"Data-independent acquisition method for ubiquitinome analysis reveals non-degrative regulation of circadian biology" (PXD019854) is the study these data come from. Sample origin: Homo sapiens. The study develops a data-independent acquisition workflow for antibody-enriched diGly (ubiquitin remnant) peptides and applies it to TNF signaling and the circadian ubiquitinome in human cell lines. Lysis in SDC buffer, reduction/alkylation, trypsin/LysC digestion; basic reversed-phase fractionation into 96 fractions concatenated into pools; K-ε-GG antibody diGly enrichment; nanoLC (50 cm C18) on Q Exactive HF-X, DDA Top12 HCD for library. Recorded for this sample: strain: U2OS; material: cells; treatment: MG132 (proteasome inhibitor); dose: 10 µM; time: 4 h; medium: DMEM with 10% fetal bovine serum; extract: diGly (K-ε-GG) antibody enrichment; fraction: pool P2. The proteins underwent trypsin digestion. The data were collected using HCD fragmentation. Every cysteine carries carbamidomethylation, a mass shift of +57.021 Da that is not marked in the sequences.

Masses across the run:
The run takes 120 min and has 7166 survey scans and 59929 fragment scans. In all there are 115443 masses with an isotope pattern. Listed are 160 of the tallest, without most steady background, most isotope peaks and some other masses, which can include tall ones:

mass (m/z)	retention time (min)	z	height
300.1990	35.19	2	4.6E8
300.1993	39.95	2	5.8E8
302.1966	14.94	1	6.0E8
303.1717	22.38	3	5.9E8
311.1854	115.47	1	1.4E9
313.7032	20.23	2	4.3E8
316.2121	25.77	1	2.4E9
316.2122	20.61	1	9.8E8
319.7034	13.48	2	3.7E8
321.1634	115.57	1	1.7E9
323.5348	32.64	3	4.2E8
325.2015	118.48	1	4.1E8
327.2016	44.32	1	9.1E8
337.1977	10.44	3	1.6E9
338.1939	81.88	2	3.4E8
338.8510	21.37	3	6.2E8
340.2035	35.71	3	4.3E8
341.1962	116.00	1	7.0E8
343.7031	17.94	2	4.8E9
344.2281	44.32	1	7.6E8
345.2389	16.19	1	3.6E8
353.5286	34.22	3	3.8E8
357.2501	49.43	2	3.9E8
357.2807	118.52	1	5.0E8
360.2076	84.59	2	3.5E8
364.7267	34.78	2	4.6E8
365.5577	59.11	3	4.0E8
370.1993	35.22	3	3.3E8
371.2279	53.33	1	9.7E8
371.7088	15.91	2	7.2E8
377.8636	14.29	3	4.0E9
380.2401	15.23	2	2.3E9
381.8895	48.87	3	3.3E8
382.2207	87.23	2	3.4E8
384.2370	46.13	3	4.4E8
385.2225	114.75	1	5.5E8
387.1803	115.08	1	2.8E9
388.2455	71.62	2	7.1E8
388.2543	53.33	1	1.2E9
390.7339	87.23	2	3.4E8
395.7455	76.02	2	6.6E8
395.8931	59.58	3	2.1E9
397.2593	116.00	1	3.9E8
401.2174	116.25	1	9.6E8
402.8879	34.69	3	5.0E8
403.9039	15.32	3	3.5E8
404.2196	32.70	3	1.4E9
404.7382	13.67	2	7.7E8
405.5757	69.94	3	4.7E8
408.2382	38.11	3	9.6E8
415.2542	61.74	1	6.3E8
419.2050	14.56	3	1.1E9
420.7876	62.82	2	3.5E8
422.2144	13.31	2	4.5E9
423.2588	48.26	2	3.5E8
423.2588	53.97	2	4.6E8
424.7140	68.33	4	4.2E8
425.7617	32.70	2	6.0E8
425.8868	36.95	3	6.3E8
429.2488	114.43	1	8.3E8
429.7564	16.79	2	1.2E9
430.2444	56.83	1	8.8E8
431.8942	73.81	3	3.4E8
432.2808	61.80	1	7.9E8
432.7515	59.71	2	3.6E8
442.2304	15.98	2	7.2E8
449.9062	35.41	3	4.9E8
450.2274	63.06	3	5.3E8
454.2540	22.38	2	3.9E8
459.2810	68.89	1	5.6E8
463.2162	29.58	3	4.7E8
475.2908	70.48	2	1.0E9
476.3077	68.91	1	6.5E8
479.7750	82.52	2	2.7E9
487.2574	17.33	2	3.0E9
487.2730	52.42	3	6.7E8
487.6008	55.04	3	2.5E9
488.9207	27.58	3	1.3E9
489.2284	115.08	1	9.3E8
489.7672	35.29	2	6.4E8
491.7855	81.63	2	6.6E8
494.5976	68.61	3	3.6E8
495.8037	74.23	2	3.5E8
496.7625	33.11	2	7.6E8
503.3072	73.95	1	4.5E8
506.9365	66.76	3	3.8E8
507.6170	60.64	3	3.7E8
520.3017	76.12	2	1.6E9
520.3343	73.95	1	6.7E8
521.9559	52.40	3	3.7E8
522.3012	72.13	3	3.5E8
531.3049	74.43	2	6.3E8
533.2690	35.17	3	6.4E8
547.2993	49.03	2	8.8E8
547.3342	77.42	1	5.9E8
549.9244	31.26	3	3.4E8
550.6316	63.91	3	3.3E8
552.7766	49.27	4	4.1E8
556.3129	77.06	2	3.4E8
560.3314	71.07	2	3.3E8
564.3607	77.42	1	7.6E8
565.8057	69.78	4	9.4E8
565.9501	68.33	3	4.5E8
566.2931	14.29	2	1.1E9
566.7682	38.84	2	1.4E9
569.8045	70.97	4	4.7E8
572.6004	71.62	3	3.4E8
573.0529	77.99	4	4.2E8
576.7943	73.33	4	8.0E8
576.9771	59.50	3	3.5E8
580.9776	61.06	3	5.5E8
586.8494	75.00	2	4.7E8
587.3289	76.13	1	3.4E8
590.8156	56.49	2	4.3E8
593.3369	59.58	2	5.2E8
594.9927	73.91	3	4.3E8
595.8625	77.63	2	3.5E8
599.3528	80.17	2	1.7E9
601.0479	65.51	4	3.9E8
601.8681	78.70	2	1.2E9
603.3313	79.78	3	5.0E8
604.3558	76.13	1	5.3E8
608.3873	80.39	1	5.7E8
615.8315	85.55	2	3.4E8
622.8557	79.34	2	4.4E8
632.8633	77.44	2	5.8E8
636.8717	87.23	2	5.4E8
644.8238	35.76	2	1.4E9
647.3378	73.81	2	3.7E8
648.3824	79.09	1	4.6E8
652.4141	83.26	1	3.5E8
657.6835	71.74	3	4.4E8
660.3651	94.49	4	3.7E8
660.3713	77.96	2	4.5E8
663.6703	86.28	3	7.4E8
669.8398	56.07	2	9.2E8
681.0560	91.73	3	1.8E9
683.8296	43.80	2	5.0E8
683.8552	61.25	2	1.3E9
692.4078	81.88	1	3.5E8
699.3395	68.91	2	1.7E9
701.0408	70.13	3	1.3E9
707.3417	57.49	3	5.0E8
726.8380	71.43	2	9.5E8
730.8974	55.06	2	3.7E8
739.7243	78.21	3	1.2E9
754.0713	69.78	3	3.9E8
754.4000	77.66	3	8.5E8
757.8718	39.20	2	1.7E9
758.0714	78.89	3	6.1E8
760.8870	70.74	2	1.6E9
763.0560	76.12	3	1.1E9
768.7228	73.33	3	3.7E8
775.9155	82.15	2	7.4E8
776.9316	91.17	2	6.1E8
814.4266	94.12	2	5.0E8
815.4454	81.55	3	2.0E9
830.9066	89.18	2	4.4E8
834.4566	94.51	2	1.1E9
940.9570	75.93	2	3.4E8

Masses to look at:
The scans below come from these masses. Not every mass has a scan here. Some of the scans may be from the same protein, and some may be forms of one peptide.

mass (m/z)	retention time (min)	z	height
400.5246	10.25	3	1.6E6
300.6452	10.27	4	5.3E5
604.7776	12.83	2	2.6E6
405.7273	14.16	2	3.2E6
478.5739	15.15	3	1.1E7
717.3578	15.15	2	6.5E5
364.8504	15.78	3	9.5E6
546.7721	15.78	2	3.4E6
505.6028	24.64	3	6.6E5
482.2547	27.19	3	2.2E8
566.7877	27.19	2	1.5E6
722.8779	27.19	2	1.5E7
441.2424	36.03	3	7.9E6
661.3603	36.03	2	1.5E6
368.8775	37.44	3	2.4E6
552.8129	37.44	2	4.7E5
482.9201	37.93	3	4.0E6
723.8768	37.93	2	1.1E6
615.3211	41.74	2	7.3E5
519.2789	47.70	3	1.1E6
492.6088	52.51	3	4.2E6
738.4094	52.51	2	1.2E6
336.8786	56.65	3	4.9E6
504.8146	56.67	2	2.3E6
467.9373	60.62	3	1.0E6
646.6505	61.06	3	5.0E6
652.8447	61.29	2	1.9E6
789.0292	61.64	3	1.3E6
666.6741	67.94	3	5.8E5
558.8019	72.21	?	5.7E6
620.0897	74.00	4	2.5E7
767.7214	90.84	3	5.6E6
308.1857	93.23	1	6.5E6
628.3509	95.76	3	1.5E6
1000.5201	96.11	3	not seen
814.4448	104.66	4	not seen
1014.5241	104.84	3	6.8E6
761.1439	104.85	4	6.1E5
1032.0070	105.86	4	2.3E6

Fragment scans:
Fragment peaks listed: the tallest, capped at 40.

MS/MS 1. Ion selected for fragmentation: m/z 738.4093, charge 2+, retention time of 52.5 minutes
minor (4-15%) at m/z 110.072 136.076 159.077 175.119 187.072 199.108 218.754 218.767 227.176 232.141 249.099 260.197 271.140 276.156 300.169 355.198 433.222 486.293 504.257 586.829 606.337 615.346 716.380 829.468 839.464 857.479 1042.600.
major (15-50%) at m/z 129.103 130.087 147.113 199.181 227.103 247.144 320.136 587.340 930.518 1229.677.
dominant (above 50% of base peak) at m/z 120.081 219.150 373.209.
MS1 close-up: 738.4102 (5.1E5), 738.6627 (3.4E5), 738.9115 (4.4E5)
Possible sequences: {"FVGK[GG]TLETLPEK": "99%"}
Assignments: 373.209 y3+, 219.150 a2+, 120.081 Imm-F, 930.518 y8+, 147.113 y1+, 129.103 y1-H2O+, 247.144 b2+, 227.103 internal PE, 1229.677 y10+, 130.087 y1-NH3+, 587.340 y5+, 829.468 y7+, 716.380 y6+, 300.169 internal GK[GG], 486.293 y4+, 276.156 y2+, 615.346 y10++, 586.829 y9++, 199.108 internal PE-CO, 355.198 y3-H2O+, 606.337 y10-H2O++

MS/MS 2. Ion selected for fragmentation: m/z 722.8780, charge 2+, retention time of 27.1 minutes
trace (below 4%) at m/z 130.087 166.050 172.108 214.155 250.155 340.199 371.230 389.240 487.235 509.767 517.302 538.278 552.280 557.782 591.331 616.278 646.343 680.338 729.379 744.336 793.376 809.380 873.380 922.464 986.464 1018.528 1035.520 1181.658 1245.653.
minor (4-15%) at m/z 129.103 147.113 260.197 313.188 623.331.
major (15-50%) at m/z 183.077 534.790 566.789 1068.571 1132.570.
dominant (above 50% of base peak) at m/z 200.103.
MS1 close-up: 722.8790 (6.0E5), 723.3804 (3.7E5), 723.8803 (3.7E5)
Possible sequences: {"AQIPK[GG]M[Oxidation]EQELK": "99%"}
Assignments: 200.103 b2+, 566.789 y8++, 534.790 y8-CH4SO++, 183.077 b2-NH3+, 1068.571 y8-CH4SO+, 1132.570 y8+, 260.197 y2+, 147.113 y1+, 623.331 y9++, 313.188 b3+, 129.103 y1-H2O+, 873.380 internal PK[GG]M[Oxidation]EQE, 793.376 y6+, 130.087 y1-NH3+, 340.199 internal PK[GG], 591.331 y9-CH4SO++, 172.108 a2+, 729.379 y6-CH4SO+, 1181.658 y9-CH4SO+, 646.343 y5+, 1035.520 y7+, 616.278 internal PK[GG]M[Oxidation]E, 517.302 y4+, 1245.653 y9+, 557.782 y8-H2O++, 744.336 internal PK[GG]M[Oxidation]EQ, 389.240 y3+, 371.230 y3-H2O+, 487.235 internal PK[GG]M[Oxidation]

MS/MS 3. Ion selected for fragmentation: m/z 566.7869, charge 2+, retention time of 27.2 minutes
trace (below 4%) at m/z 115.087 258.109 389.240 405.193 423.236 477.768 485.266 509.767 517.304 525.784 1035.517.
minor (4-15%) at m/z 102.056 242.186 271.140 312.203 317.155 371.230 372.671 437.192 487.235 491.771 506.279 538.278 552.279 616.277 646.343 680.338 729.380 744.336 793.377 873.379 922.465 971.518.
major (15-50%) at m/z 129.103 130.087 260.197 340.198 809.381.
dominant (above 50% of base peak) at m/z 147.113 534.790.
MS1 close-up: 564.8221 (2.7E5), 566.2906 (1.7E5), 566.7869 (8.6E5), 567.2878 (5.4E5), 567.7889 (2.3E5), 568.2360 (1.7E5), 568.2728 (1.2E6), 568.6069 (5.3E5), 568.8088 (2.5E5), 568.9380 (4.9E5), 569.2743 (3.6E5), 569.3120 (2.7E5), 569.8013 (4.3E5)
Against scan 2, the neutral mass is about 312.18 Da lighter. The two peak together, so the shorter may have broken off the longer in the ion source. The peaks in common include scan 2's y1+, y2+, y3+, y4+, y5+, y6+ and y7+.
Possible sequences: {"PK[GG]M[Oxidation]EQELK": "99%"}
Assignments: 534.790 precursor-CH4SO++, 147.113 y1+, 260.197 y2+, 129.103 y1-H2O+, 130.087 y1-NH3+, 809.381 b6-CH4SO+, 340.198 b2+, 729.380 y6-CH4SO+, 873.379 b6+, 312.203 a2+, 922.465 b7-CH4SO+, 102.056 Imm-E, 372.671 b5++, 793.377 y6+, 680.338 b5-CH4SO+, 971.518 y7-CH4SO+, 242.186 y2-H2O+, 371.230 y3-H2O+, 744.336 b5+, 437.192 b6++, 552.279 b4-CH4SO+, 616.277 b4+, 487.235 b3+, 646.343 y5+, 423.236 b3-CH4SO+, 517.304 y4+, 258.109 internal EQ, 389.240 y3+, 1035.517 y7+

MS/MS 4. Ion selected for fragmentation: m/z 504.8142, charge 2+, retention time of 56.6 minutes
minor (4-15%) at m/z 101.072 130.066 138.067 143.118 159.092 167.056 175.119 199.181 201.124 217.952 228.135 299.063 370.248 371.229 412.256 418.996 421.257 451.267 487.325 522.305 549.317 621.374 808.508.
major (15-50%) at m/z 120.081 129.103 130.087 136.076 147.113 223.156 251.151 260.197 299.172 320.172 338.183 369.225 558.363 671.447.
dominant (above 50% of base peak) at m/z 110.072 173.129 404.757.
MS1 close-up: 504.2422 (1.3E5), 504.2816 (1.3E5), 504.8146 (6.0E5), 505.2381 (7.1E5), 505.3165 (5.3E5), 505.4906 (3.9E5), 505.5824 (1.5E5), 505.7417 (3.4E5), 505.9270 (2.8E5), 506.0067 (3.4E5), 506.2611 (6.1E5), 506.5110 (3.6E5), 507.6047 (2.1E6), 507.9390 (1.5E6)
Possible sequences: {"SLHLAVQLK": "99%"}
Assignments: 110.072 Imm-H, 404.757 y7++, 173.129 a2+, 129.103 y1-H2O+, 338.183 b3+, 558.363 y5+, 147.113 y1+, 671.447 y6+, 251.151 internal LH, 130.087 y1-NH3+, 320.172 b3-H2O+, 260.197 y2+, 223.156 internal LH-CO, 299.172 internal AVQ, 522.305 b5+, 808.508 y7+, 101.072 Imm-Q, 621.374 b6+, 451.267 b4+, 228.135 internal VQ, 201.124 b2+, 371.229 y3-NH3+, 412.256 internal LAVQ, 487.325 y4+, 421.257 internal HLAV, 370.248 y3-H2O+

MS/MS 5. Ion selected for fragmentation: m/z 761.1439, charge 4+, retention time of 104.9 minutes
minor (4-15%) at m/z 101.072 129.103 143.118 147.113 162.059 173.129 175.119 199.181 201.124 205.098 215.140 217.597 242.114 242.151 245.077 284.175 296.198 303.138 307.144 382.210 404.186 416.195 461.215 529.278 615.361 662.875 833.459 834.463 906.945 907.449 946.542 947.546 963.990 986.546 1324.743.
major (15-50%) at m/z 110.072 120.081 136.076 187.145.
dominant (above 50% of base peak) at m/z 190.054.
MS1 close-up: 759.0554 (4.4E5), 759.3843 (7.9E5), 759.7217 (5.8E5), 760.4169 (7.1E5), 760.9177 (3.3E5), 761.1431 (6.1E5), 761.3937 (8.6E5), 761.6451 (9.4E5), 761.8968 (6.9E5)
Possible sequences: {"[Acetyl]-M[Oxidation]ITSAAGIISLLDEDEPQLK[GG]EFALHK": "90%"}
Assignments: 190.054 b1+, 120.081 Imm-F, 187.145 internal IT-CO, 110.072 Imm-H, 215.140 internal IT, 662.875 y10++, 201.124 internal IS, 1324.743 y10+, 173.129 internal IS-CO, 147.113 y1+, 129.103 y1-H2O+, 284.175 y2+, 245.077 internal DE, 162.059 a1+, 404.186 b3+, 907.449 y14++ iso1, 303.138 b2+, 242.151 internal QL, 615.361 y5+, 906.945 y14++, 986.546 y7+, 101.072 Imm-Q

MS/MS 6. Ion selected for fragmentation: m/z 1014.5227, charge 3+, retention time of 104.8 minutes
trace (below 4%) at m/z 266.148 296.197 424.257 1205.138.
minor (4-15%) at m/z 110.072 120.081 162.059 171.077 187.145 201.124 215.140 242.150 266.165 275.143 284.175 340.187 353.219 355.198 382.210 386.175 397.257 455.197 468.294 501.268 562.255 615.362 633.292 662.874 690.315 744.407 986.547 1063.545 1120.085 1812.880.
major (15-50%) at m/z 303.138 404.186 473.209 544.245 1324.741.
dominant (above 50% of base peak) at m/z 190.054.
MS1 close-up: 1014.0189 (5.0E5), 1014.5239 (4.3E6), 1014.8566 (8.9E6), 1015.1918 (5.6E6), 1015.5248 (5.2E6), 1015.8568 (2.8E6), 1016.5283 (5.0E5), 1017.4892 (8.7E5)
The same neutral mass as scan 5, at another charge and at about the same time. Recurring here: that scan's b1+, b2+, b3+, y2+, y5+, y7+, y10+ and y10++.
Possible sequences: {"[Acetyl]-M[Oxidation]ITSAAGIISLLDEDEPQLK[GG]EFALHK": "99%"}
Assignments: 190.054 b1+, 404.186 b3+, 303.138 b2+, 544.245 b5-H2O+, 473.209 b4-H2O+, 1324.741 y10+, 215.140 internal IT, 386.175 b3-H2O+, 690.315 b7+, 187.145 internal IT-CO, 633.292 b6+, 284.175 y2+, 275.143 a2+, 744.407 y6+, 162.059 a1+, 662.874 y10++, 110.072 Imm-H, 1812.880 y14+, 615.362 y5+, 201.124 internal IS, 340.187 b3-CH4SO+, 562.255 b5+, 242.150 internal QL, 397.257 y3+, 1120.085 y18++, 1063.545 y17++, 986.547 y7+, 468.294 y4+, 120.081 Imm-F, 1205.138 y20++

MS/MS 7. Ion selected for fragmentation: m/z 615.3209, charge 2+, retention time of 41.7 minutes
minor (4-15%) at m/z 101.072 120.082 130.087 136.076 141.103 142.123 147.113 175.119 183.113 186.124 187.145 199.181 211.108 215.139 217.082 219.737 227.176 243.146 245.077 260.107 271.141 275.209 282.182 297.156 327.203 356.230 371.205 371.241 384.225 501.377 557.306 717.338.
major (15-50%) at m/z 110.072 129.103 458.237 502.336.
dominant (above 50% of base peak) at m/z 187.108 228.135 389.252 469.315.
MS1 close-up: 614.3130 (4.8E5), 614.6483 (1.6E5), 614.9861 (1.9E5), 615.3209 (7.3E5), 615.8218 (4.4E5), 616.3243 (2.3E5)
Possible sequences: {"LNVCVSK[GG]QPA": "99%"}
Assignments: 187.108 y2+, 228.135 b2+, 458.237 b7++, 327.203 b3+, 211.108 b2-NH3+, 297.156 y3-H2O+, 101.072 Imm-Q, 557.306 y4+

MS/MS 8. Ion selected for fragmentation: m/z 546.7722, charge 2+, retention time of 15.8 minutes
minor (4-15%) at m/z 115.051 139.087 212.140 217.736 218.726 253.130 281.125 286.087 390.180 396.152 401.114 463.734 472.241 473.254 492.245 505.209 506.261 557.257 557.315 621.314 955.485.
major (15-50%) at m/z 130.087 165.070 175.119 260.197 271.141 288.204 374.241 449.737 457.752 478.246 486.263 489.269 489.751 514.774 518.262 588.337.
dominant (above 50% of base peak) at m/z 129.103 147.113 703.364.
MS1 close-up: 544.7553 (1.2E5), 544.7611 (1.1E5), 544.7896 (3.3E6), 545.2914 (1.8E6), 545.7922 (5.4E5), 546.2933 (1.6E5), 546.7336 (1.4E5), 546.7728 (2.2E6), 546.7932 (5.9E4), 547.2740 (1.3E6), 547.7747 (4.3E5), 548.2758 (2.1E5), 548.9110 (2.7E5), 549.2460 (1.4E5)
Possible sequences: {"M[Oxidation]K[GG]DVDNLK": "99%"}
Assignments: 703.364 y6+, 147.113 y1+, 129.103 y1-H2O+, 514.774 precursor-CH4SO++, 588.337 y5+, 130.087 y1-NH3+, 489.269 y4+, 374.241 y3+, 260.197 y2+, 390.180 b2+, 473.254 y7++, 472.241 y4-NH3+, 505.209 b3+

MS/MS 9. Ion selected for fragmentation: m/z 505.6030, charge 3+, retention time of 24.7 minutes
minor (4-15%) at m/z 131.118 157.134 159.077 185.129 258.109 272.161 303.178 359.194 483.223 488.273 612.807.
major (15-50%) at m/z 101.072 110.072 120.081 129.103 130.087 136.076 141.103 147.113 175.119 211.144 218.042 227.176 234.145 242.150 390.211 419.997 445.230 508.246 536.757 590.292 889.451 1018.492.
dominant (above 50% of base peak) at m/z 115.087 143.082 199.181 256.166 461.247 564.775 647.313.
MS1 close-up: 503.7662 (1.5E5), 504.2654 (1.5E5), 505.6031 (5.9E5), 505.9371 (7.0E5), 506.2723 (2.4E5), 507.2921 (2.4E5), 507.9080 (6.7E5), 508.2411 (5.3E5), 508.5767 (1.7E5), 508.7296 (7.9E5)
Possible sequences: {"AALIQEK[GG]GEASQR": "99%"}
Assignments: 647.313 y6+, 115.087 a2+, 199.181 internal LI-CO, 461.247 y4+, 143.082 b2+, 256.166 b3+, 564.775 y9-H2O++, 390.211 y3+, 175.119 y1+, 1018.492 y8+, 242.150 internal IQ, 889.451 y7+, 227.176 internal LI, 590.292 y5+, 101.072 Imm-Q, 445.230 y7++, 157.134 internal AL-CO, 258.109 internal QE, 159.077 internal AS, 185.129 internal AL, 303.178 y2+

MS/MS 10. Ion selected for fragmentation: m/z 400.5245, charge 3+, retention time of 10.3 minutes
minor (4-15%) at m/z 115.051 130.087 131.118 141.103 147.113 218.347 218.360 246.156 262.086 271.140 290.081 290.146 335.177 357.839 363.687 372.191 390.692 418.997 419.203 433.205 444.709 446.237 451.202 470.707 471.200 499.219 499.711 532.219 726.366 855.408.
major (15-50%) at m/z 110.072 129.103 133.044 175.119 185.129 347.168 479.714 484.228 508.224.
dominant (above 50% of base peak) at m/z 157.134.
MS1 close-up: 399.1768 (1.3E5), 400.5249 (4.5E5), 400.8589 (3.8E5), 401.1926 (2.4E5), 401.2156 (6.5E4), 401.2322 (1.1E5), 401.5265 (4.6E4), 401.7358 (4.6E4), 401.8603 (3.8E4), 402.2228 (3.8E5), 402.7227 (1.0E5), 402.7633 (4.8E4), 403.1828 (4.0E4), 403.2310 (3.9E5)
Possible sequences: {"ALCEK[GG]HGDR": "99%"}
Assignments: 157.134 a2+, 175.119 y1+, 508.224 y7++, 484.228 y4+, 347.168 y3+, 110.072 Imm-H, 133.044 Imm-C(cam), 185.129 b2+, 726.366 y5+, 499.711 y7-NH3++, 363.687 y5++, 419.203 y6-H2O++, 262.086 internal CE-CO, 499.219 y7-H2O++, 290.081 internal CE, 532.219 internal CEK[GG], 372.191 internal EK[GG], 290.146 y2+, 855.408 y6+

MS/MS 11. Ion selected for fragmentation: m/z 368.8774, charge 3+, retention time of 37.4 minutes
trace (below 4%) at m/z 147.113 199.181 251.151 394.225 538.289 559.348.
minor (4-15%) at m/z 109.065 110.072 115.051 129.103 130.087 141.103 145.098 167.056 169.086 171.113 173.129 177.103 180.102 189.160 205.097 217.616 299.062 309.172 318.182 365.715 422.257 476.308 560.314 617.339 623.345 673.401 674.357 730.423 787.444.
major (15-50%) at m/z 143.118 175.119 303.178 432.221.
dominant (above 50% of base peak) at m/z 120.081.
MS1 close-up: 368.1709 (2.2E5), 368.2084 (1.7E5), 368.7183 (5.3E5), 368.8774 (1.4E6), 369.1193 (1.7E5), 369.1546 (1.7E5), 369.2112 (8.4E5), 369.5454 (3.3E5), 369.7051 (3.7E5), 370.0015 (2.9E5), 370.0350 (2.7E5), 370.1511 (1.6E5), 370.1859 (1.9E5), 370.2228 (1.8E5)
Possible sequences: {"FGILK[GG]EQR": "99%"}
Assignments: 120.081 Imm-F, 143.118 internal GI-CO, 432.221 y3+, 303.178 y2+, 175.119 y1+, 205.097 b2+, 674.357 y4+, 171.113 internal GI, 787.444 y5+, 318.182 b3+, 177.103 a2+, 673.401 b5+, 394.225 y5++

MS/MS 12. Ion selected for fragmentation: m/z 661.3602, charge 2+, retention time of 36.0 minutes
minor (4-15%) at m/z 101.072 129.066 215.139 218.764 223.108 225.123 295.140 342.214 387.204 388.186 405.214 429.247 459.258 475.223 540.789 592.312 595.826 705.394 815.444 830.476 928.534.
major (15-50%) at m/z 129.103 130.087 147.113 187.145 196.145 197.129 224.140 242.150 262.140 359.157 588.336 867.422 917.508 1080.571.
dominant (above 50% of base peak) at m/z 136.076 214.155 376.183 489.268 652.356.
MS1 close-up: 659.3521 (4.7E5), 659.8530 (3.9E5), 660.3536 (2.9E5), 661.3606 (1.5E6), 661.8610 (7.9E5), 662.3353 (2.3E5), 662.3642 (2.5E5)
Possible sequences: {"QLYSK[GG]VINDK": "99%"}
Assignments: 136.076 Imm-Y, 214.155 a2+, 376.183 y3+, 652.356 precursor-H2O++, 489.268 y4+, 588.336 y5+, 147.113 y1+, 262.140 y2+, 1080.571 y8+, 129.103 y1-H2O+, 224.140 b2-H2O+, 917.508 y7+, 242.150 b2+, 359.157 y3-NH3+, 130.087 y1-NH3+, 830.476 y6+, 815.444 b6-H2O+, 101.072 a1+, 540.789 y8++, 429.247 internal SK[GG]V, 405.214 b3+, 459.258 y7++, 225.123 b2-NH3+, 388.186 b3-NH3+, 387.204 b3-H2O+, 592.312 internal YSK[GG]V, 928.534 b7-H2O+, 475.223 b4-NH3+, 342.214 internal K[GG]V

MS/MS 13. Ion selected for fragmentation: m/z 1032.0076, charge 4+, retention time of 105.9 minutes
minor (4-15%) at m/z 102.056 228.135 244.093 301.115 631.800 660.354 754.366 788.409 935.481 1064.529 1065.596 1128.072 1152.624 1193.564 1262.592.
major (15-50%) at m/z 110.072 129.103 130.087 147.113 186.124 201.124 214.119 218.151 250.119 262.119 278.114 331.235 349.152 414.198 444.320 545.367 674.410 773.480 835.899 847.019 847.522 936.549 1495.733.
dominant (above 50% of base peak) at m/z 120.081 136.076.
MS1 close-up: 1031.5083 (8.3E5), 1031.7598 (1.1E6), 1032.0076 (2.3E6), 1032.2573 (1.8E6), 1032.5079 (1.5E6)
Possible sequences: {"VFYHLGAFEESLNYALGAGDLFNVNDNSEYVETIIAK at M+2": "95%"}
Assignments: 120.081 Imm-F, 136.076 Imm-Y, 331.235 y3+, 218.151 y2+, 674.410 y6+, 147.113 y1+, 936.549 y8+, 773.480 y7+, 835.899 b14++, 545.367 y5+, 278.114 internal NY, 129.103 y1-H2O+, 349.152 internal NYA, 110.072 Imm-H, 186.124 internal NV-CO, 1495.733 y13+, 262.119 internal FN, 130.087 y1-NH3+, 201.124 y2-NH3+, 214.119 internal NV, 250.119 internal NY-CO, 444.320 y4+, 228.135 internal LN, 788.409 b7+, 301.115 internal GAGD, 935.481 b8+, 1152.624 y10+, 660.354 b5+, 754.366 b13++, 631.800 b11-H2O++, 102.056 Imm-E, 1262.592 b11-H2O+, 1193.564 b10+, 1064.529 b9+, 244.093 internal AGD, 1065.596 y9+

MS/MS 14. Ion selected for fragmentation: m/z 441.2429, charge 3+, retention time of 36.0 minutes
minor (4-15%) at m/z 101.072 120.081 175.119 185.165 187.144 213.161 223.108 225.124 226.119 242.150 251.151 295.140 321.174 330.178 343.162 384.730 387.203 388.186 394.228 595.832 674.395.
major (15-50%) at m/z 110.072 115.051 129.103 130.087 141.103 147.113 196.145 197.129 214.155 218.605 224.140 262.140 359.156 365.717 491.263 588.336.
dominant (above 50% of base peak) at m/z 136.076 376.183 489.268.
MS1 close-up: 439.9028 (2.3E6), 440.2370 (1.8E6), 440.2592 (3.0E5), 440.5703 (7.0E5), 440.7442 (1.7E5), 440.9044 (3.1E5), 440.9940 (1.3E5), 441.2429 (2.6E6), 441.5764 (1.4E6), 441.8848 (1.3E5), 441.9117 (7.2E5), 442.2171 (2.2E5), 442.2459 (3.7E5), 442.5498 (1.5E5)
The same neutral mass as scan 12, in a different charge state and at about the same time. The peaks in common include scan 12's b2+, y1+, y2+, y3+, y4+ and y5+.
Possible sequences: {"QLYSK[GG]VINDK": "99%"}
Assignments: 136.076 Imm-Y, 489.268 y4+, 376.183 y3+, 129.103 y1-H2O+, 262.140 y2+, 588.336 y5+, 147.113 y1+, 224.140 b2-H2O+, 214.155 a2+, 130.087 y1-NH3+, 359.156 y3-NH3+, 185.165 internal VI-CO, 387.203 b3-H2O+, 101.072 a1+, 388.186 b3-NH3+, 213.161 internal VI, 330.178 internal SK[GG], 225.124 b2-NH3+, 242.150 b2+, 343.162 internal IND

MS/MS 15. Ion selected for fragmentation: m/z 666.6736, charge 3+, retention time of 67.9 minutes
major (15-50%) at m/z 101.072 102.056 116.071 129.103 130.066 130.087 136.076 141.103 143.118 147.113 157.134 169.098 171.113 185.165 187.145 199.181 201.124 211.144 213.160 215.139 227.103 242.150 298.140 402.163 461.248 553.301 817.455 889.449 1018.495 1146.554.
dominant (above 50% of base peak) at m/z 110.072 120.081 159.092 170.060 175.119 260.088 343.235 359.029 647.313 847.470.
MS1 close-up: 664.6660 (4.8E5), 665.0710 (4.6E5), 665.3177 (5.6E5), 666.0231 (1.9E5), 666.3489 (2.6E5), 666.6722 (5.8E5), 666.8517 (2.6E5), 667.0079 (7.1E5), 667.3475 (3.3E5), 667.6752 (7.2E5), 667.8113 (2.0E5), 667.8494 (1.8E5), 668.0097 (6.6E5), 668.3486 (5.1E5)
Relative to scan 9, the neutral mass is about 483.21 Da heavier. Recurring here: scan 9's y1+, y4+, y6+, y7+ and y8+.
Possible sequences: {"WPEAAALIQEK[GG]GEASQR": "90%"}
Assignments: 647.313 y6+, 159.092 Imm-W, 175.119 y1+, 101.072 Imm-Q, 461.248 y4+, 298.140 internal PEA, 1018.495 y8+, 553.301 internal PEAAAL, 102.056 Imm-E, 889.449 y7+, 1146.554 y9+

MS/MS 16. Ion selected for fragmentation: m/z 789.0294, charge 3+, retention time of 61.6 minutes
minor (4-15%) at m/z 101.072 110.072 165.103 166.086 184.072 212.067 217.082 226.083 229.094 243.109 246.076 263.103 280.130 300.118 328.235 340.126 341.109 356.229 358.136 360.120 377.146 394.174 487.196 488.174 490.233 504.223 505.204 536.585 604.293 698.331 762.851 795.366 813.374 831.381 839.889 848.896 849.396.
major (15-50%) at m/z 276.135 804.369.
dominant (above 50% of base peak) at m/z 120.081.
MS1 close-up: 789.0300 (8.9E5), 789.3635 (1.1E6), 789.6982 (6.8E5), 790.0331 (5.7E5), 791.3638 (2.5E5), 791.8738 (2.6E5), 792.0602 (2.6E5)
Possible sequences: {"K[GG]LNQEHDIDTSETAFQNNF": "99%"}
Assignments: 120.081 Imm-F, 276.135 internal FQ, 804.369 b13-H2O++, 229.094 internal NN, 839.889 b14-H2O++, 849.396 b14++ iso1, 848.896 b14++, 101.072 Imm-Q, 280.130 y2+, 377.146 y3-NH3+, 166.086 y1+, 762.851 b12++, 243.109 internal NQ, 263.103 y2-NH3+, 110.072 Imm-H, 698.331 b11++, 490.233 b7++, 813.374 b13++, 394.174 y3+, 505.204 y4-NH3+, 217.082 internal DT, 504.223 y4-H2O+, 356.229 b2+, 328.235 a2+, 604.293 b9++

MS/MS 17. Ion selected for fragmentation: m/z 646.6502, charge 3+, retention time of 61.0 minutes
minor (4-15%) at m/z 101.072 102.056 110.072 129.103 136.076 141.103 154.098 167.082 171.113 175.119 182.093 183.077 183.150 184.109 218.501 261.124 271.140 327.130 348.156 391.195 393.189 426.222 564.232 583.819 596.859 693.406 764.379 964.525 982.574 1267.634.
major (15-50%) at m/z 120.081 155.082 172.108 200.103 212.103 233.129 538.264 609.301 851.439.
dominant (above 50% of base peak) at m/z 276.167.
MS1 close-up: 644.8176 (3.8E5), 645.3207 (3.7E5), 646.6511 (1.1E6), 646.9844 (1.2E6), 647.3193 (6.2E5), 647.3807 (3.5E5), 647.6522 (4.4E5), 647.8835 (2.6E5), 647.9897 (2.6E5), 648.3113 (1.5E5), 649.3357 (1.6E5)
Possible sequences: {"QAPNPYSSEIK[GG]AFDTR": "99%"}
Assignments: 276.167 y2+, 212.103 internal PN, 609.301 y5+, 172.108 a2+, 851.439 y6+, 200.103 b2+, 538.264 y4+, 120.081 Imm-F, 182.093 b2-H2O+, 393.189 b4-H2O+, 184.109 internal PN-CO, 136.076 Imm-Y, 175.119 y1+, 764.379 y12++, 391.195 y3+, 1267.634 y10+, 261.124 y4-NH3++, 348.156 internal PYS, 964.525 y7+, 102.056 Imm-E, 183.077 b2-NH3+, 101.072 a1+, 564.232 internal PYSSE, 426.222 y6++

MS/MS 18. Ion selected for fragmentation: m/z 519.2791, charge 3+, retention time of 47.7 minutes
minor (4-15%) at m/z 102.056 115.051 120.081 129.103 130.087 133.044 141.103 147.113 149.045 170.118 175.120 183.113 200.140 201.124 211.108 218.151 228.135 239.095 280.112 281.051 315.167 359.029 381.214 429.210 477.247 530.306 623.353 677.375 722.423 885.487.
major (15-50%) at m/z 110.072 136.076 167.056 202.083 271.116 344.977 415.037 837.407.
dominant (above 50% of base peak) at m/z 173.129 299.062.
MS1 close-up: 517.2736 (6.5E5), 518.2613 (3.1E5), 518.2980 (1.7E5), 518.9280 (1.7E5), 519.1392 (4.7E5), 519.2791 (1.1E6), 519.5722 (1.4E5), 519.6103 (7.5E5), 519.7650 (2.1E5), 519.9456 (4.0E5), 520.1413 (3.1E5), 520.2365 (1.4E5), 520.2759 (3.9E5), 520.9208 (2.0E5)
Possible sequences: {"LNSNLEYVK[GG]YAK": "90%"}
Assignments: 136.076 Imm-Y, 147.113 y1+, 623.353 y4+, 129.103 y1-H2O+, 102.056 Imm-E, 201.124 y2-NH3+, 381.214 y3+, 885.487 y6+, 130.087 y1-NH3+, 228.135 b2+, 722.423 y5+, 218.151 y2+, 200.140 a2+, 429.210 b4+, 211.108 b2-NH3+, 477.247 internal K[GG]YA, 315.167 b3+

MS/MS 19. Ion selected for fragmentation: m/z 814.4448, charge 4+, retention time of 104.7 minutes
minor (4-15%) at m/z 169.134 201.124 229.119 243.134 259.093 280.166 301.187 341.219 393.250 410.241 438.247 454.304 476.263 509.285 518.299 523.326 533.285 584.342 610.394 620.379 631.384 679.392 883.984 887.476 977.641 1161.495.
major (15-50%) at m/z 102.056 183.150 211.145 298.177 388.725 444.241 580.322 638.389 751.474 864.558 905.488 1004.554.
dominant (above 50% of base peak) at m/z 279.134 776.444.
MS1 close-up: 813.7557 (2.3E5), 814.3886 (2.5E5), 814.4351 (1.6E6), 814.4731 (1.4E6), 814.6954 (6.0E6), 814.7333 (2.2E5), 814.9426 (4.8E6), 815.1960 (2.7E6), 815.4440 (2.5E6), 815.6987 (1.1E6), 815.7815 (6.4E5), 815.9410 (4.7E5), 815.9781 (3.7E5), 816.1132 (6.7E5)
Possible sequences: {"PLSIGGIIILK[GG]DTSEDIEELVEPVAAHGPK": "99%"}
Assignments: 776.444 y8+, 183.150 a2+, 905.488 y9+, 388.725 y8++, 1004.554 y10+, 580.322 y6+, 751.474 b8+, 444.241 y9-H2O++, 102.056 Imm-E, 211.145 b2+, 638.389 b7+, 864.558 b9+, 298.177 b3+, 301.187 y3+, 438.247 y4+, 887.476 y9-H2O+, 280.166 b3-H2O+, 584.342 internal ILK[GG]D, 259.093 internal EE, 201.124 internal LS, 393.250 b4-H2O+, 509.285 y5+, 229.119 internal DI, 341.219 internal IGGI, 620.379 b7-H2O+, 533.285 internal PVAAHG, 679.392 y7+, 243.134 internal IE, 610.394 b11++, 476.263 internal PVAAH, 883.984 b16++, 977.641 b10+

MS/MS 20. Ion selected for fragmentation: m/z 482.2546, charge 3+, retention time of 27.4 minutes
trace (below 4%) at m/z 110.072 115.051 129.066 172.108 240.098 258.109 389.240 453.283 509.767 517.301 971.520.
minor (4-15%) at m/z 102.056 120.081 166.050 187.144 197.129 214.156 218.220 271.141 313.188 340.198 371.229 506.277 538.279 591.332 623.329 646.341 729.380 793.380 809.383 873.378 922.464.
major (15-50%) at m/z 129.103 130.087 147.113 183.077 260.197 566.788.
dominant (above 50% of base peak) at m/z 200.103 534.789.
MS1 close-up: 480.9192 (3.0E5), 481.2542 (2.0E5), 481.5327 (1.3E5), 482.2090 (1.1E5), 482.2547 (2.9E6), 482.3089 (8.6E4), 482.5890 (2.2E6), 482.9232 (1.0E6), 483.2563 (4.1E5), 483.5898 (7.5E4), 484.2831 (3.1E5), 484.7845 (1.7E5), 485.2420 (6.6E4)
Same neutral mass as scan 2, in a different charge state and at about the same time. Shared peaks include scan 2's y1+, y2+, y3+, y4+, y5+, y6+, y8++ and y9++.
Possible sequences: {"AQIPK[GG]M[Oxidation]EQELK": "99%"}
Assignments: 200.103 b2+, 534.789 y8-CH4SO++, 566.788 y8++, 183.077 b2-NH3+, 147.113 y1+, 260.197 y2+, 129.103 y1-H2O+, 130.087 y1-NH3+, 340.198 internal PK[GG], 646.341 y5+, 729.380 y6-CH4SO+, 313.188 b3+, 623.329 y9++, 793.380 y6+, 102.056 Imm-E, 371.229 y3-H2O+, 591.332 y9-CH4SO++, 873.378 internal PK[GG]M[Oxidation]EQE, 971.520 y7-CH4SO+, 453.283 internal IPK[GG], 172.108 a2+, 240.098 internal EQ-H2O, 517.301 y4+, 389.240 y3+, 258.109 internal EQ

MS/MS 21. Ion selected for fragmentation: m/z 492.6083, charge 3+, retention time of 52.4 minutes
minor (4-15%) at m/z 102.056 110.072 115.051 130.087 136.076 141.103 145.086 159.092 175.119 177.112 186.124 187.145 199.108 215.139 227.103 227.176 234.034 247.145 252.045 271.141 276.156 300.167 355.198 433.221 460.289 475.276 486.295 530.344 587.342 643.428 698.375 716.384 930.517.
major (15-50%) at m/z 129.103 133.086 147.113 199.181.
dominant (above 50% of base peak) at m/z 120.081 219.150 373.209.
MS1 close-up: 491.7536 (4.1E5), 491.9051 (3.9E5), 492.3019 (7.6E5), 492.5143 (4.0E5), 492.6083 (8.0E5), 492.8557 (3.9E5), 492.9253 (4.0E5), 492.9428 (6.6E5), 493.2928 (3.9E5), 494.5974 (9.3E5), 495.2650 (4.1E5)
Same neutral mass as scan 1, at another charge and at about the same time. Shared peaks include that scan's b2+, y1+, y2+, y3+, y4+, y5+, y6+ and y8+.
Possible sequences: {"FVGK[GG]TLETLPEK": "99%"}
Assignments: 120.081 Imm-F, 373.209 y3+, 219.150 a2+, 147.113 y1+, 129.103 y1-H2O+, 227.103 internal PE, 247.145 b2+, 716.384 y6+, 587.342 y5+, 187.145 internal TL-CO, 930.517 y8+, 102.056 Imm-E, 300.167 internal GK[GG], 130.087 y1-NH3+, 215.139 internal TL, 486.295 y4+, 276.156 y2+, 199.108 internal PE-CO, 698.375 y6-H2O+, 355.198 y3-H2O+

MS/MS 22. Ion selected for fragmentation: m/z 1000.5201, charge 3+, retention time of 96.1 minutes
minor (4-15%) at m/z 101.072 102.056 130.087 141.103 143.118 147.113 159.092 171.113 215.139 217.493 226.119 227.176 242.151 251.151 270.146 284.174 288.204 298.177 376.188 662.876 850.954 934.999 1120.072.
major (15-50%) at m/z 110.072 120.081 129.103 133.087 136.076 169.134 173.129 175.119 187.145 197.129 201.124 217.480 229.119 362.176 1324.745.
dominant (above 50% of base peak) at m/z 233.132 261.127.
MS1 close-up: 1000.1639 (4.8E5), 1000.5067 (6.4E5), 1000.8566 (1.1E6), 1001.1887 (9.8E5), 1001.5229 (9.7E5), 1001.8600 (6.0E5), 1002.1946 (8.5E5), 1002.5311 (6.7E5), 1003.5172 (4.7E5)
Against scan 6, the neutral mass is about 42.01 Da lighter. The peaks in common include scan 6's y2+, y10+, y10++ and y18++. Shifted by that mass: that scan's b2+ to 261.127, b3+ to 362.176.
Possible sequences: {"M[Oxidation]ITSAAGIISLLDEDEPQLK[GG]EFALHK": "60%", "something else": "40%"}
Assignments: 233.132 a2+, 261.127 b2+, 120.081 Imm-F, 110.072 Imm-H, 201.124 internal IS, 362.176 b3+, 129.103 y1-H2O+, 187.145 internal IT-CO, 197.129 b2-CH4SO+, 1324.745 y10+, 173.129 internal IS-CO, 229.119 internal LD, 226.119 internal PQ, 147.113 y1+, 215.139 internal IT, 284.174 y2+, 101.072 Imm-Q, 662.876 y10++, 1120.072 y18++, 242.151 internal QL, 130.087 y1-NH3+, 298.177 b3-CH4SO+, 227.176 internal II, 102.056 Imm-E, 143.118 internal GI-CO, 171.113 internal GI, 251.151 internal LH

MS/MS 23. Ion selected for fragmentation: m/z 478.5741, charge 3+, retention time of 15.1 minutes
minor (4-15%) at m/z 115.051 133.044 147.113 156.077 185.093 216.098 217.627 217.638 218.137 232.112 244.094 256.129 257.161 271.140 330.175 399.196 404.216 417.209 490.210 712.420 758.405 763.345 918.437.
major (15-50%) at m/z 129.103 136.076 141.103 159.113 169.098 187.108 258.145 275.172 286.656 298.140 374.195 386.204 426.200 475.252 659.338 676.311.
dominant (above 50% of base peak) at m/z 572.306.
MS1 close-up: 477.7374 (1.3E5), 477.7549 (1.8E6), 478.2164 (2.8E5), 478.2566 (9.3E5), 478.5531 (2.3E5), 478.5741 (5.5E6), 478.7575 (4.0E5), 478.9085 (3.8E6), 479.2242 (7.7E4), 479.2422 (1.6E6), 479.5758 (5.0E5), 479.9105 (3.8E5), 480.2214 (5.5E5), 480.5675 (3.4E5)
Possible sequences: {"VSSK[GG]CVSPAEQK": "99%"}
Assignments: 572.306 y5+, 659.338 y6+, 286.656 y5++, 159.113 a2+, 187.108 b2+, 258.145 y2-NH3+, 129.103 y1-H2O+, 275.172 y2+, 169.098 b2-H2O+, 475.252 y4+, 298.140 internal PAE, 386.204 y3-H2O+, 426.200 internal PAEQ, 676.311 b5+, 257.161 y2-H2O+, 147.113 y1+, 918.437 y8+, 133.044 Imm-C(cam), 256.129 b3-H2O+, 417.209 internal SSK[GG], 330.175 y6++, 490.210 internal SK[GG]C, 404.216 y3+, 758.405 y7+, 185.093 internal SP

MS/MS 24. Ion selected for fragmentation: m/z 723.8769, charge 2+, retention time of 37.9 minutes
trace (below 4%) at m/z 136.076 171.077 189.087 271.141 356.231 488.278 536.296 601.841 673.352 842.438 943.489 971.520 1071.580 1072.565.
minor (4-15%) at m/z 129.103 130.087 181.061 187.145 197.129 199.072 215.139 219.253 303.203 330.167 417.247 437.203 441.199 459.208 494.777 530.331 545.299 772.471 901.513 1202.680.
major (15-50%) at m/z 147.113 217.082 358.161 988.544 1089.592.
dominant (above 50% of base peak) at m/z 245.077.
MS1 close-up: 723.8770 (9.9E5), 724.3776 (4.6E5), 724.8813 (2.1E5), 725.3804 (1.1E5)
Possible sequences: {"DEITSEK[GG]LNGVK": "99%"}
Assignments: 245.077 b2+, 217.082 a2+, 1089.592 y9+, 988.544 y8+, 147.113 y1+, 358.161 b3+, 215.139 internal IT, 417.247 y4+, 530.331 y5+, 772.471 y6+, 901.513 y7+, 303.203 y3+, 459.208 b4+, 545.299 y9++, 494.777 y8++, 130.087 y1-NH3+, 129.103 y1-H2O+, 187.145 internal IT-CO, 441.199 b4-H2O+, 1202.680 y10+, 330.167 a3+, 197.129 internal IT-H2O, 1072.565 y9-NH3+, 1071.580 y9-H2O+, 601.841 y10++, 189.087 internal TS, 356.231 internal K[GG]L, 971.520 y8-NH3+, 536.296 y9-H2O++, 171.077 internal TS-H2O, 271.141 internal NGV

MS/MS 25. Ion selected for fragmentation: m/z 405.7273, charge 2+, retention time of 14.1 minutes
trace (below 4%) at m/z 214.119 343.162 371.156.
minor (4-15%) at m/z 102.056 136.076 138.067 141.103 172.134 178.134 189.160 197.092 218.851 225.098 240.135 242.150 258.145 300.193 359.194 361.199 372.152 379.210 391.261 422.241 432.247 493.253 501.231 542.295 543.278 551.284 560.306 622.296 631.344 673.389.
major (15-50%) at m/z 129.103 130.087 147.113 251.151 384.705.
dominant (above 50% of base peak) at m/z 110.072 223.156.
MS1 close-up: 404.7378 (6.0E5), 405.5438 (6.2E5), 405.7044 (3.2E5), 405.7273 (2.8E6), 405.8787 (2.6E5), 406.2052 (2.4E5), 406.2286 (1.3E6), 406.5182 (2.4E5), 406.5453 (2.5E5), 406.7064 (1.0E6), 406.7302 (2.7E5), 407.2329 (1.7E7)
Possible sequences: {"HLQGVEK": "98%"}
Assignments: 110.072 Imm-H, 223.156 a2+, 129.103 y1-H2O+, 251.151 b2+, 130.087 y1-NH3+, 147.113 y1+, 673.389 y6+, 361.199 b3-H2O+, 102.056 Imm-E, 258.145 y2-H2O+, 543.278 y5-NH3+, 542.295 y5-H2O+, 560.306 y5+, 242.150 internal LQ, 432.247 y4+, 379.210 b3+

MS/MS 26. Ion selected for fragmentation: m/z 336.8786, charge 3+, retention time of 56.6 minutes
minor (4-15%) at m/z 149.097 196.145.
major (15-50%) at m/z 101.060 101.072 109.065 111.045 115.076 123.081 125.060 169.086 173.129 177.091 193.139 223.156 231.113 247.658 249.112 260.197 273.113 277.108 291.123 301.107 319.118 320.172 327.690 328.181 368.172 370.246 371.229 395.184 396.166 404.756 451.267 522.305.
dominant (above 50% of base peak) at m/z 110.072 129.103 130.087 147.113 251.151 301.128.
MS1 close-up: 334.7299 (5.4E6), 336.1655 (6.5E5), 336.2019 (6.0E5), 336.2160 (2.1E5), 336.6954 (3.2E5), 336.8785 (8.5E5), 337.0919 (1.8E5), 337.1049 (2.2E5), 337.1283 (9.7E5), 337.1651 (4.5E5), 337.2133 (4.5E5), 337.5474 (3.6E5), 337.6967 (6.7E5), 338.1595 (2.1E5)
Same neutral mass as scan 4, at another charge and at about the same time. Shared peaks include that scan's b4+, b5+, y1+, y2+ and y7++.
Possible sequences: {"SLHLAVQLK": "99%"}
Assignments: 110.072 Imm-H, 147.113 y1+, 129.103 y1-H2O+, 130.087 y1-NH3+, 260.197 y2+, 371.229 y3-NH3+, 522.305 b5+, 173.129 a2+, 451.267 b4+, 320.172 b3-H2O+, 370.246 y3-H2O+, 101.072 Imm-Q, 404.756 y7++

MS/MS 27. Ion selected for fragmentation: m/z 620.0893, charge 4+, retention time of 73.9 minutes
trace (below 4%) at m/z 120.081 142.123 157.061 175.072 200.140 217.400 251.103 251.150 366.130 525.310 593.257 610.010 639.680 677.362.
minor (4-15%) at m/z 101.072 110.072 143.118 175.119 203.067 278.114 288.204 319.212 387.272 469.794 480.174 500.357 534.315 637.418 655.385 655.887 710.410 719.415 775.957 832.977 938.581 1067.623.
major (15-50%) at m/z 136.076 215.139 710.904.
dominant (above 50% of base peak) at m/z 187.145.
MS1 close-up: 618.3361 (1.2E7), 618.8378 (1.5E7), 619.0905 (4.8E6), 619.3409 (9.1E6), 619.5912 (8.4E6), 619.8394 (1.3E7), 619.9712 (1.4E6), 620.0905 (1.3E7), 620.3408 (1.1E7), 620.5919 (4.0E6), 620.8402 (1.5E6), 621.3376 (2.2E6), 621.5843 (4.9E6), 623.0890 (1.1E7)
Possible sequences: no reliable match

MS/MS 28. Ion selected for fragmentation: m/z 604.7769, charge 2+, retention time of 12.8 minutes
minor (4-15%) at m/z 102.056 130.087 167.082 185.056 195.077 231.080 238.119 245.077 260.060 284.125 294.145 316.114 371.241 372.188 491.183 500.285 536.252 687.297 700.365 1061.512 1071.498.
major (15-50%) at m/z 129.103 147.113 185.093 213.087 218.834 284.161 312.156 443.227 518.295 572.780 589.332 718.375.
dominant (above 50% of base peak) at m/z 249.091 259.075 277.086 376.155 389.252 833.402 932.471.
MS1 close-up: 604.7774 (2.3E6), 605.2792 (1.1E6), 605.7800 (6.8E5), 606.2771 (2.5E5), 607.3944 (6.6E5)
Possible sequences: {"M[Oxidation]EVDEAEK[GG]K": "99%"}
Assignments: 833.402 y6+, 277.086 b2+, 389.252 y2+, 249.091 a2+, 376.155 b3+, 932.471 y7+, 259.075 b2-H2O+, 589.332 y4+, 718.375 y5+, 312.156 b3-CH4SO+, 213.087 b2-CH4SO+, 147.113 y1+, 572.780 precursor-CH4SO++, 518.295 y3+, 443.227 internal AEK[GG], 129.103 y1-H2O+, 700.365 y5-H2O+, 245.077 internal DE, 372.188 internal EK[GG], 500.285 y3-H2O+, 371.241 y2-H2O+, 130.087 y1-NH3+, 491.183 b4+, 102.056 Imm-E, 316.114 internal DEA, 1061.512 y8+

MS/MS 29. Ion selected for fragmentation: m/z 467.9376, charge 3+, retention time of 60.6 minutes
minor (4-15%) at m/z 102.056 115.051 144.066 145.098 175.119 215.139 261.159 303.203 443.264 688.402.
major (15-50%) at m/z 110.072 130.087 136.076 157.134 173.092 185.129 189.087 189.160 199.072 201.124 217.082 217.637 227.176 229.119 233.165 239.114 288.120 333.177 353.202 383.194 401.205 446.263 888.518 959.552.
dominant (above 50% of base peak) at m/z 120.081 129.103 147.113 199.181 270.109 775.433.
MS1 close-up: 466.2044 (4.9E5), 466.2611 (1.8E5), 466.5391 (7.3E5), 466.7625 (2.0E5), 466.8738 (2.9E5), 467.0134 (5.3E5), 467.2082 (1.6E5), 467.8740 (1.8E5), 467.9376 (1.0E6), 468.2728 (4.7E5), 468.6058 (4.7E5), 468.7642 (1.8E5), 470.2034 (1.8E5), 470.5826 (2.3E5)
Possible sequences: {"ILDTALSK[GG]IGEK": "99%"}
Assignments: 199.181 a2+, 129.103 y1-H2O+, 775.433 y6+, 147.113 y1+, 270.109 internal DTA-H2O, 333.177 y3+, 446.263 y4+, 130.087 y1-NH3+, 227.176 b2+, 888.518 y7+, 288.120 internal DTA, 401.205 internal LDTA, 959.552 y8+, 688.402 y5+, 102.056 Imm-E, 443.264 internal LSK[GG]

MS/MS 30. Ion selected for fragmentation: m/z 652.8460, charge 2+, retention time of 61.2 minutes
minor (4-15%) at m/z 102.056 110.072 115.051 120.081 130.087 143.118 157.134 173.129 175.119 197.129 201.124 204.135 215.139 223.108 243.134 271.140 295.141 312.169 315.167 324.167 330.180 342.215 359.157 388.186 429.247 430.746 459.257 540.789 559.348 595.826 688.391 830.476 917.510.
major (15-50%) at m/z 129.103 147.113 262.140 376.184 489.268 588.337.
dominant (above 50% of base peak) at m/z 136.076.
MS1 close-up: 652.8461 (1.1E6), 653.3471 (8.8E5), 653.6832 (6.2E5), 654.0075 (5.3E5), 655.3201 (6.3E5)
Compared with scan 12, this peptide measures about 17.03 Da lighter. The peaks in common include that scan's y2+, y3+, y4+, y5+, y6+, y7+, y7++ and y8++. Shifted by that mass: that scan's b3+ to 388.186.
Possible sequences: {"[Gln->pyro-Glu]-QLYSK[GG]VINDK": "99%"}
Assignments: 136.076 Imm-Y, 376.184 y3+, 588.337 y5+, 489.268 y4+, 147.113 y1+, 129.103 y1-H2O+, 262.140 y2+, 917.510 y7+, 197.129 a2+, 830.476 y6+, 359.157 y3-NH3+, 130.087 y1-NH3+, 459.257 y7++, 540.789 y8++, 429.247 internal SK[GG]V, 342.215 internal K[GG]V, 388.186 b3+, 312.169 internal SK[GG]-H2O, 330.180 internal SK[GG]

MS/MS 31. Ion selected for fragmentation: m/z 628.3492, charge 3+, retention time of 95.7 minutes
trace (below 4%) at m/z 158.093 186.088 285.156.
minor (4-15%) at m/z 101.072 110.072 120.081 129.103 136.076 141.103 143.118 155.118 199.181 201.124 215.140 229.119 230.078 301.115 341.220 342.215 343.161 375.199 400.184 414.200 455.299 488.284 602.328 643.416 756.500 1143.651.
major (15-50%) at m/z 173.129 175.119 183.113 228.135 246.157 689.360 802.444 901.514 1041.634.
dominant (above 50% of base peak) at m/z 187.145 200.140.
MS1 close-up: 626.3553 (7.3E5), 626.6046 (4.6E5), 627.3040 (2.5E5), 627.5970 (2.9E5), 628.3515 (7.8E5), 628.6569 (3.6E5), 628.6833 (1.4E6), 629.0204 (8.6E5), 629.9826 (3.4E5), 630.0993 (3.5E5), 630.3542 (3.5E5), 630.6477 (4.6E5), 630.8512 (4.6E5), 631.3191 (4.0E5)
Possible sequences: {"NILDNAVK[GG]VISNLEAR": "99%"}
Assignments: 200.140 a2+, 689.360 y6+, 802.444 y7+, 228.135 b2+, 901.514 y8+, 246.157 y2+, 175.119 y1+, 173.129 internal IS-CO, 183.113 internal IS-H2O, 1143.651 y9+, 414.200 internal LDNA, 301.115 internal DNA, 201.124 internal IS, 602.328 y5+, 342.215 internal VK[GG], 375.199 y3+, 343.161 internal LDN, 229.119 internal LD, 230.078 internal DN, 455.299 internal K[GG]VI, 341.220 b3+, 400.184 internal DNAV, 488.284 y4+, 285.156 internal NAV, 158.093 y1-NH3+, 186.088 internal NA

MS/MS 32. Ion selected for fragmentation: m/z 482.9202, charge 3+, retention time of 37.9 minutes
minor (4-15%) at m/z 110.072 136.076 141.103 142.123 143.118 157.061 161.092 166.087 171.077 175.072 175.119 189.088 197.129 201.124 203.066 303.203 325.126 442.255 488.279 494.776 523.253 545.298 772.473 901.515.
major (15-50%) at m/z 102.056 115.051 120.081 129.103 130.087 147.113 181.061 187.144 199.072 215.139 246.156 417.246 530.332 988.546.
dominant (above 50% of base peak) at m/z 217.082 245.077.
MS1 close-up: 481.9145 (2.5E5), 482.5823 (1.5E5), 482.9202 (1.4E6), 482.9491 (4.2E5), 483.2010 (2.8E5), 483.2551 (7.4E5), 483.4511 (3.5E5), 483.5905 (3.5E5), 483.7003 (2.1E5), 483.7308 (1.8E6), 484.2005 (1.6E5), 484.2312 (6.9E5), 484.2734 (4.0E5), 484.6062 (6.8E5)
The same neutral mass as scan 24, in a different charge state and at about the same time. Shared peaks include scan 24's y3+, y4+, y5+, y6+, y7+, y8+, y8++ and y9++.
Possible sequences: {"DEITSEK[GG]LNGVK": "99%"}
Assignments: 217.082 a2+, 245.077 b2+, 147.113 y1+, 530.332 y5+, 129.103 y1-H2O+, 417.246 y4+, 102.056 Imm-E, 187.144 internal IT-CO, 130.087 y1-NH3+, 215.139 internal IT, 988.546 y8+, 189.088 internal TS, 303.203 y3+, 772.473 y6+, 161.092 internal TS-CO, 494.776 y8++, 545.298 y9++, 197.129 internal IT-H2O, 171.077 internal TS-H2O, 901.515 y7+, 442.255 y7-H2O++

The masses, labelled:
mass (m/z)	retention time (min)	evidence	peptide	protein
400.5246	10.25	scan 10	ALCEK[GG]HGDR	HELZ2
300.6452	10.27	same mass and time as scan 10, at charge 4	ALCEK[GG]HGDR	HELZ2
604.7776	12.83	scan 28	M[Oxidation]EVDEAEK[GG]K	PSMD1
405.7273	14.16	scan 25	HLQGVEK	GSAP
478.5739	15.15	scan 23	VSSK[GG]CVSPAEQK	UBXN2A
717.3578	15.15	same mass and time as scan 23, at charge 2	VSSK[GG]CVSPAEQK	UBXN2A
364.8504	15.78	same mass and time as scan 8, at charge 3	M[Oxidation]K[GG]DVDNLK	UBXN2A
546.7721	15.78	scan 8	M[Oxidation]K[GG]DVDNLK	UBXN2A
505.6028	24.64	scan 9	AALIQEK[GG]GEASQR	HELZ2
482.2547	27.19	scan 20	AQIPK[GG]M[Oxidation]EQELK	DCUN1D1
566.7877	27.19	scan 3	PK[GG]M[Oxidation]EQELK	DCUN1D1
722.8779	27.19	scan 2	AQIPK[GG]M[Oxidation]EQELK	DCUN1D1
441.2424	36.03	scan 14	QLYSK[GG]VINDK	PSMD1
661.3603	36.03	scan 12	QLYSK[GG]VINDK	PSMD1
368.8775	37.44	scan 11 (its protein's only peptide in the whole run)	FGILK[GG]EQR	FYTTD1 (rests on one peptide)
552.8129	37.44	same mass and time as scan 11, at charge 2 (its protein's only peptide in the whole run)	FGILK[GG]EQR	FYTTD1 (rests on one peptide)
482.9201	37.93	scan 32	DEITSEK[GG]LNGVK	IFT52
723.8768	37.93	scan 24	DEITSEK[GG]LNGVK	IFT52
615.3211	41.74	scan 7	LNVCVSK[GG]QPA	HNRNPL
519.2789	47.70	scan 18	LNSNLEYVK[GG]YAK	GSAP
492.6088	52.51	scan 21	FVGK[GG]TLETLPEK	HMBS
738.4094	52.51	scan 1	FVGK[GG]TLETLPEK	HMBS
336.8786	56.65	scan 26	SLHLAVQLK	HELZ2
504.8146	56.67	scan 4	SLHLAVQLK	HELZ2
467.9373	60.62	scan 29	ILDTALSK[GG]IGEK	HMBS
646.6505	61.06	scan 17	QAPNPYSSEIK[GG]AFDTR	HELZ2
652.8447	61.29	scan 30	[Gln->pyro-Glu]-QLYSK[GG]VINDK	PSMD1
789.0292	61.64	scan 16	K[GG]LNQEHDIDTSETAFQNNF	IFT52
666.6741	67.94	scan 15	WPEAAALIQEK[GG]GEASQR	HELZ2
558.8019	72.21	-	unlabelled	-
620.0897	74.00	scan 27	unlabelled	-
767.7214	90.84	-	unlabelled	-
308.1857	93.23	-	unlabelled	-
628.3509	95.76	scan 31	NILDNAVK[GG]VISNLEAR	GSAP
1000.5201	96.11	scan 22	M[Oxidation]ITSAAGIISLLDEDEPQLK[GG]EFALHK (uncertain)	PSMD1, if the peptide is right
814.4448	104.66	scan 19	PLSIGGIIILK[GG]DTSEDIEELVEPVAAHGPK	PSMD1
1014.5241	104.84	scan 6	[Acetyl]-M[Oxidation]ITSAAGIISLLDEDEPQLK[GG]EFALHK	PSMD1
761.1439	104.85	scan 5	[Acetyl]-M[Oxidation]ITSAAGIISLLDEDEPQLK[GG]EFALHK	PSMD1
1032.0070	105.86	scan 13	VFYHLGAFEESLNYALGAGDLFNVNDNSEYVETIIAK at M+2	PSMD1

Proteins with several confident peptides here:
- Scans 1, 21 and 29: 2 peptides of Porphobilinogen deaminase (HMBS, P08397). These scans cover residues 63-74 and 129-140 of its 361 residues.
- Scans 2, 3 and 20: 2 peptides of DCN1-like protein 1 (DCUN1D1, Q96GG9). These scans cover residues 139-149 of its 259 residues.
- Scans 4, 9, 10, 15, 17 and 26: 5 peptides of 3'-5' exoribonuclease HELZ2 (HELZ2, Q9BYK8). These scans cover residues 1812-1820, 1973-1981, 2087-2103 and 2536-2551 of its 2896 residues.
- Scans 5, 6, 12, 13, 14, 19, 28 and 30: 5 peptides of 26S proteasome non-ATPase regulatory subunit 1 (PSMD1, Q99460). These scans cover residues 1-26, 67-103, 711-720, 854-862 and 905-934 of its 953 residues. Scan 22 may belong here too.
- Scans 8 and 23: 2 peptides of UBX domain-containing protein 2A (UBXN2A, P68543). These scans cover residues 1-8 and 47-58 of its 259 residues.
- Scans 16, 24 and 32: 2 peptides of Intraflagellar transport protein 52 homolog (IFT52, Q9Y366). These scans cover residues 43-54 and 419-437 of its 437 residues.
- Scans 18, 25 and 31: 3 peptides of Gamma-secretase-activating protein (GSAP, A4D1B5). These scans cover residues 526-537, 571-586 and 621-627 of its 854 residues.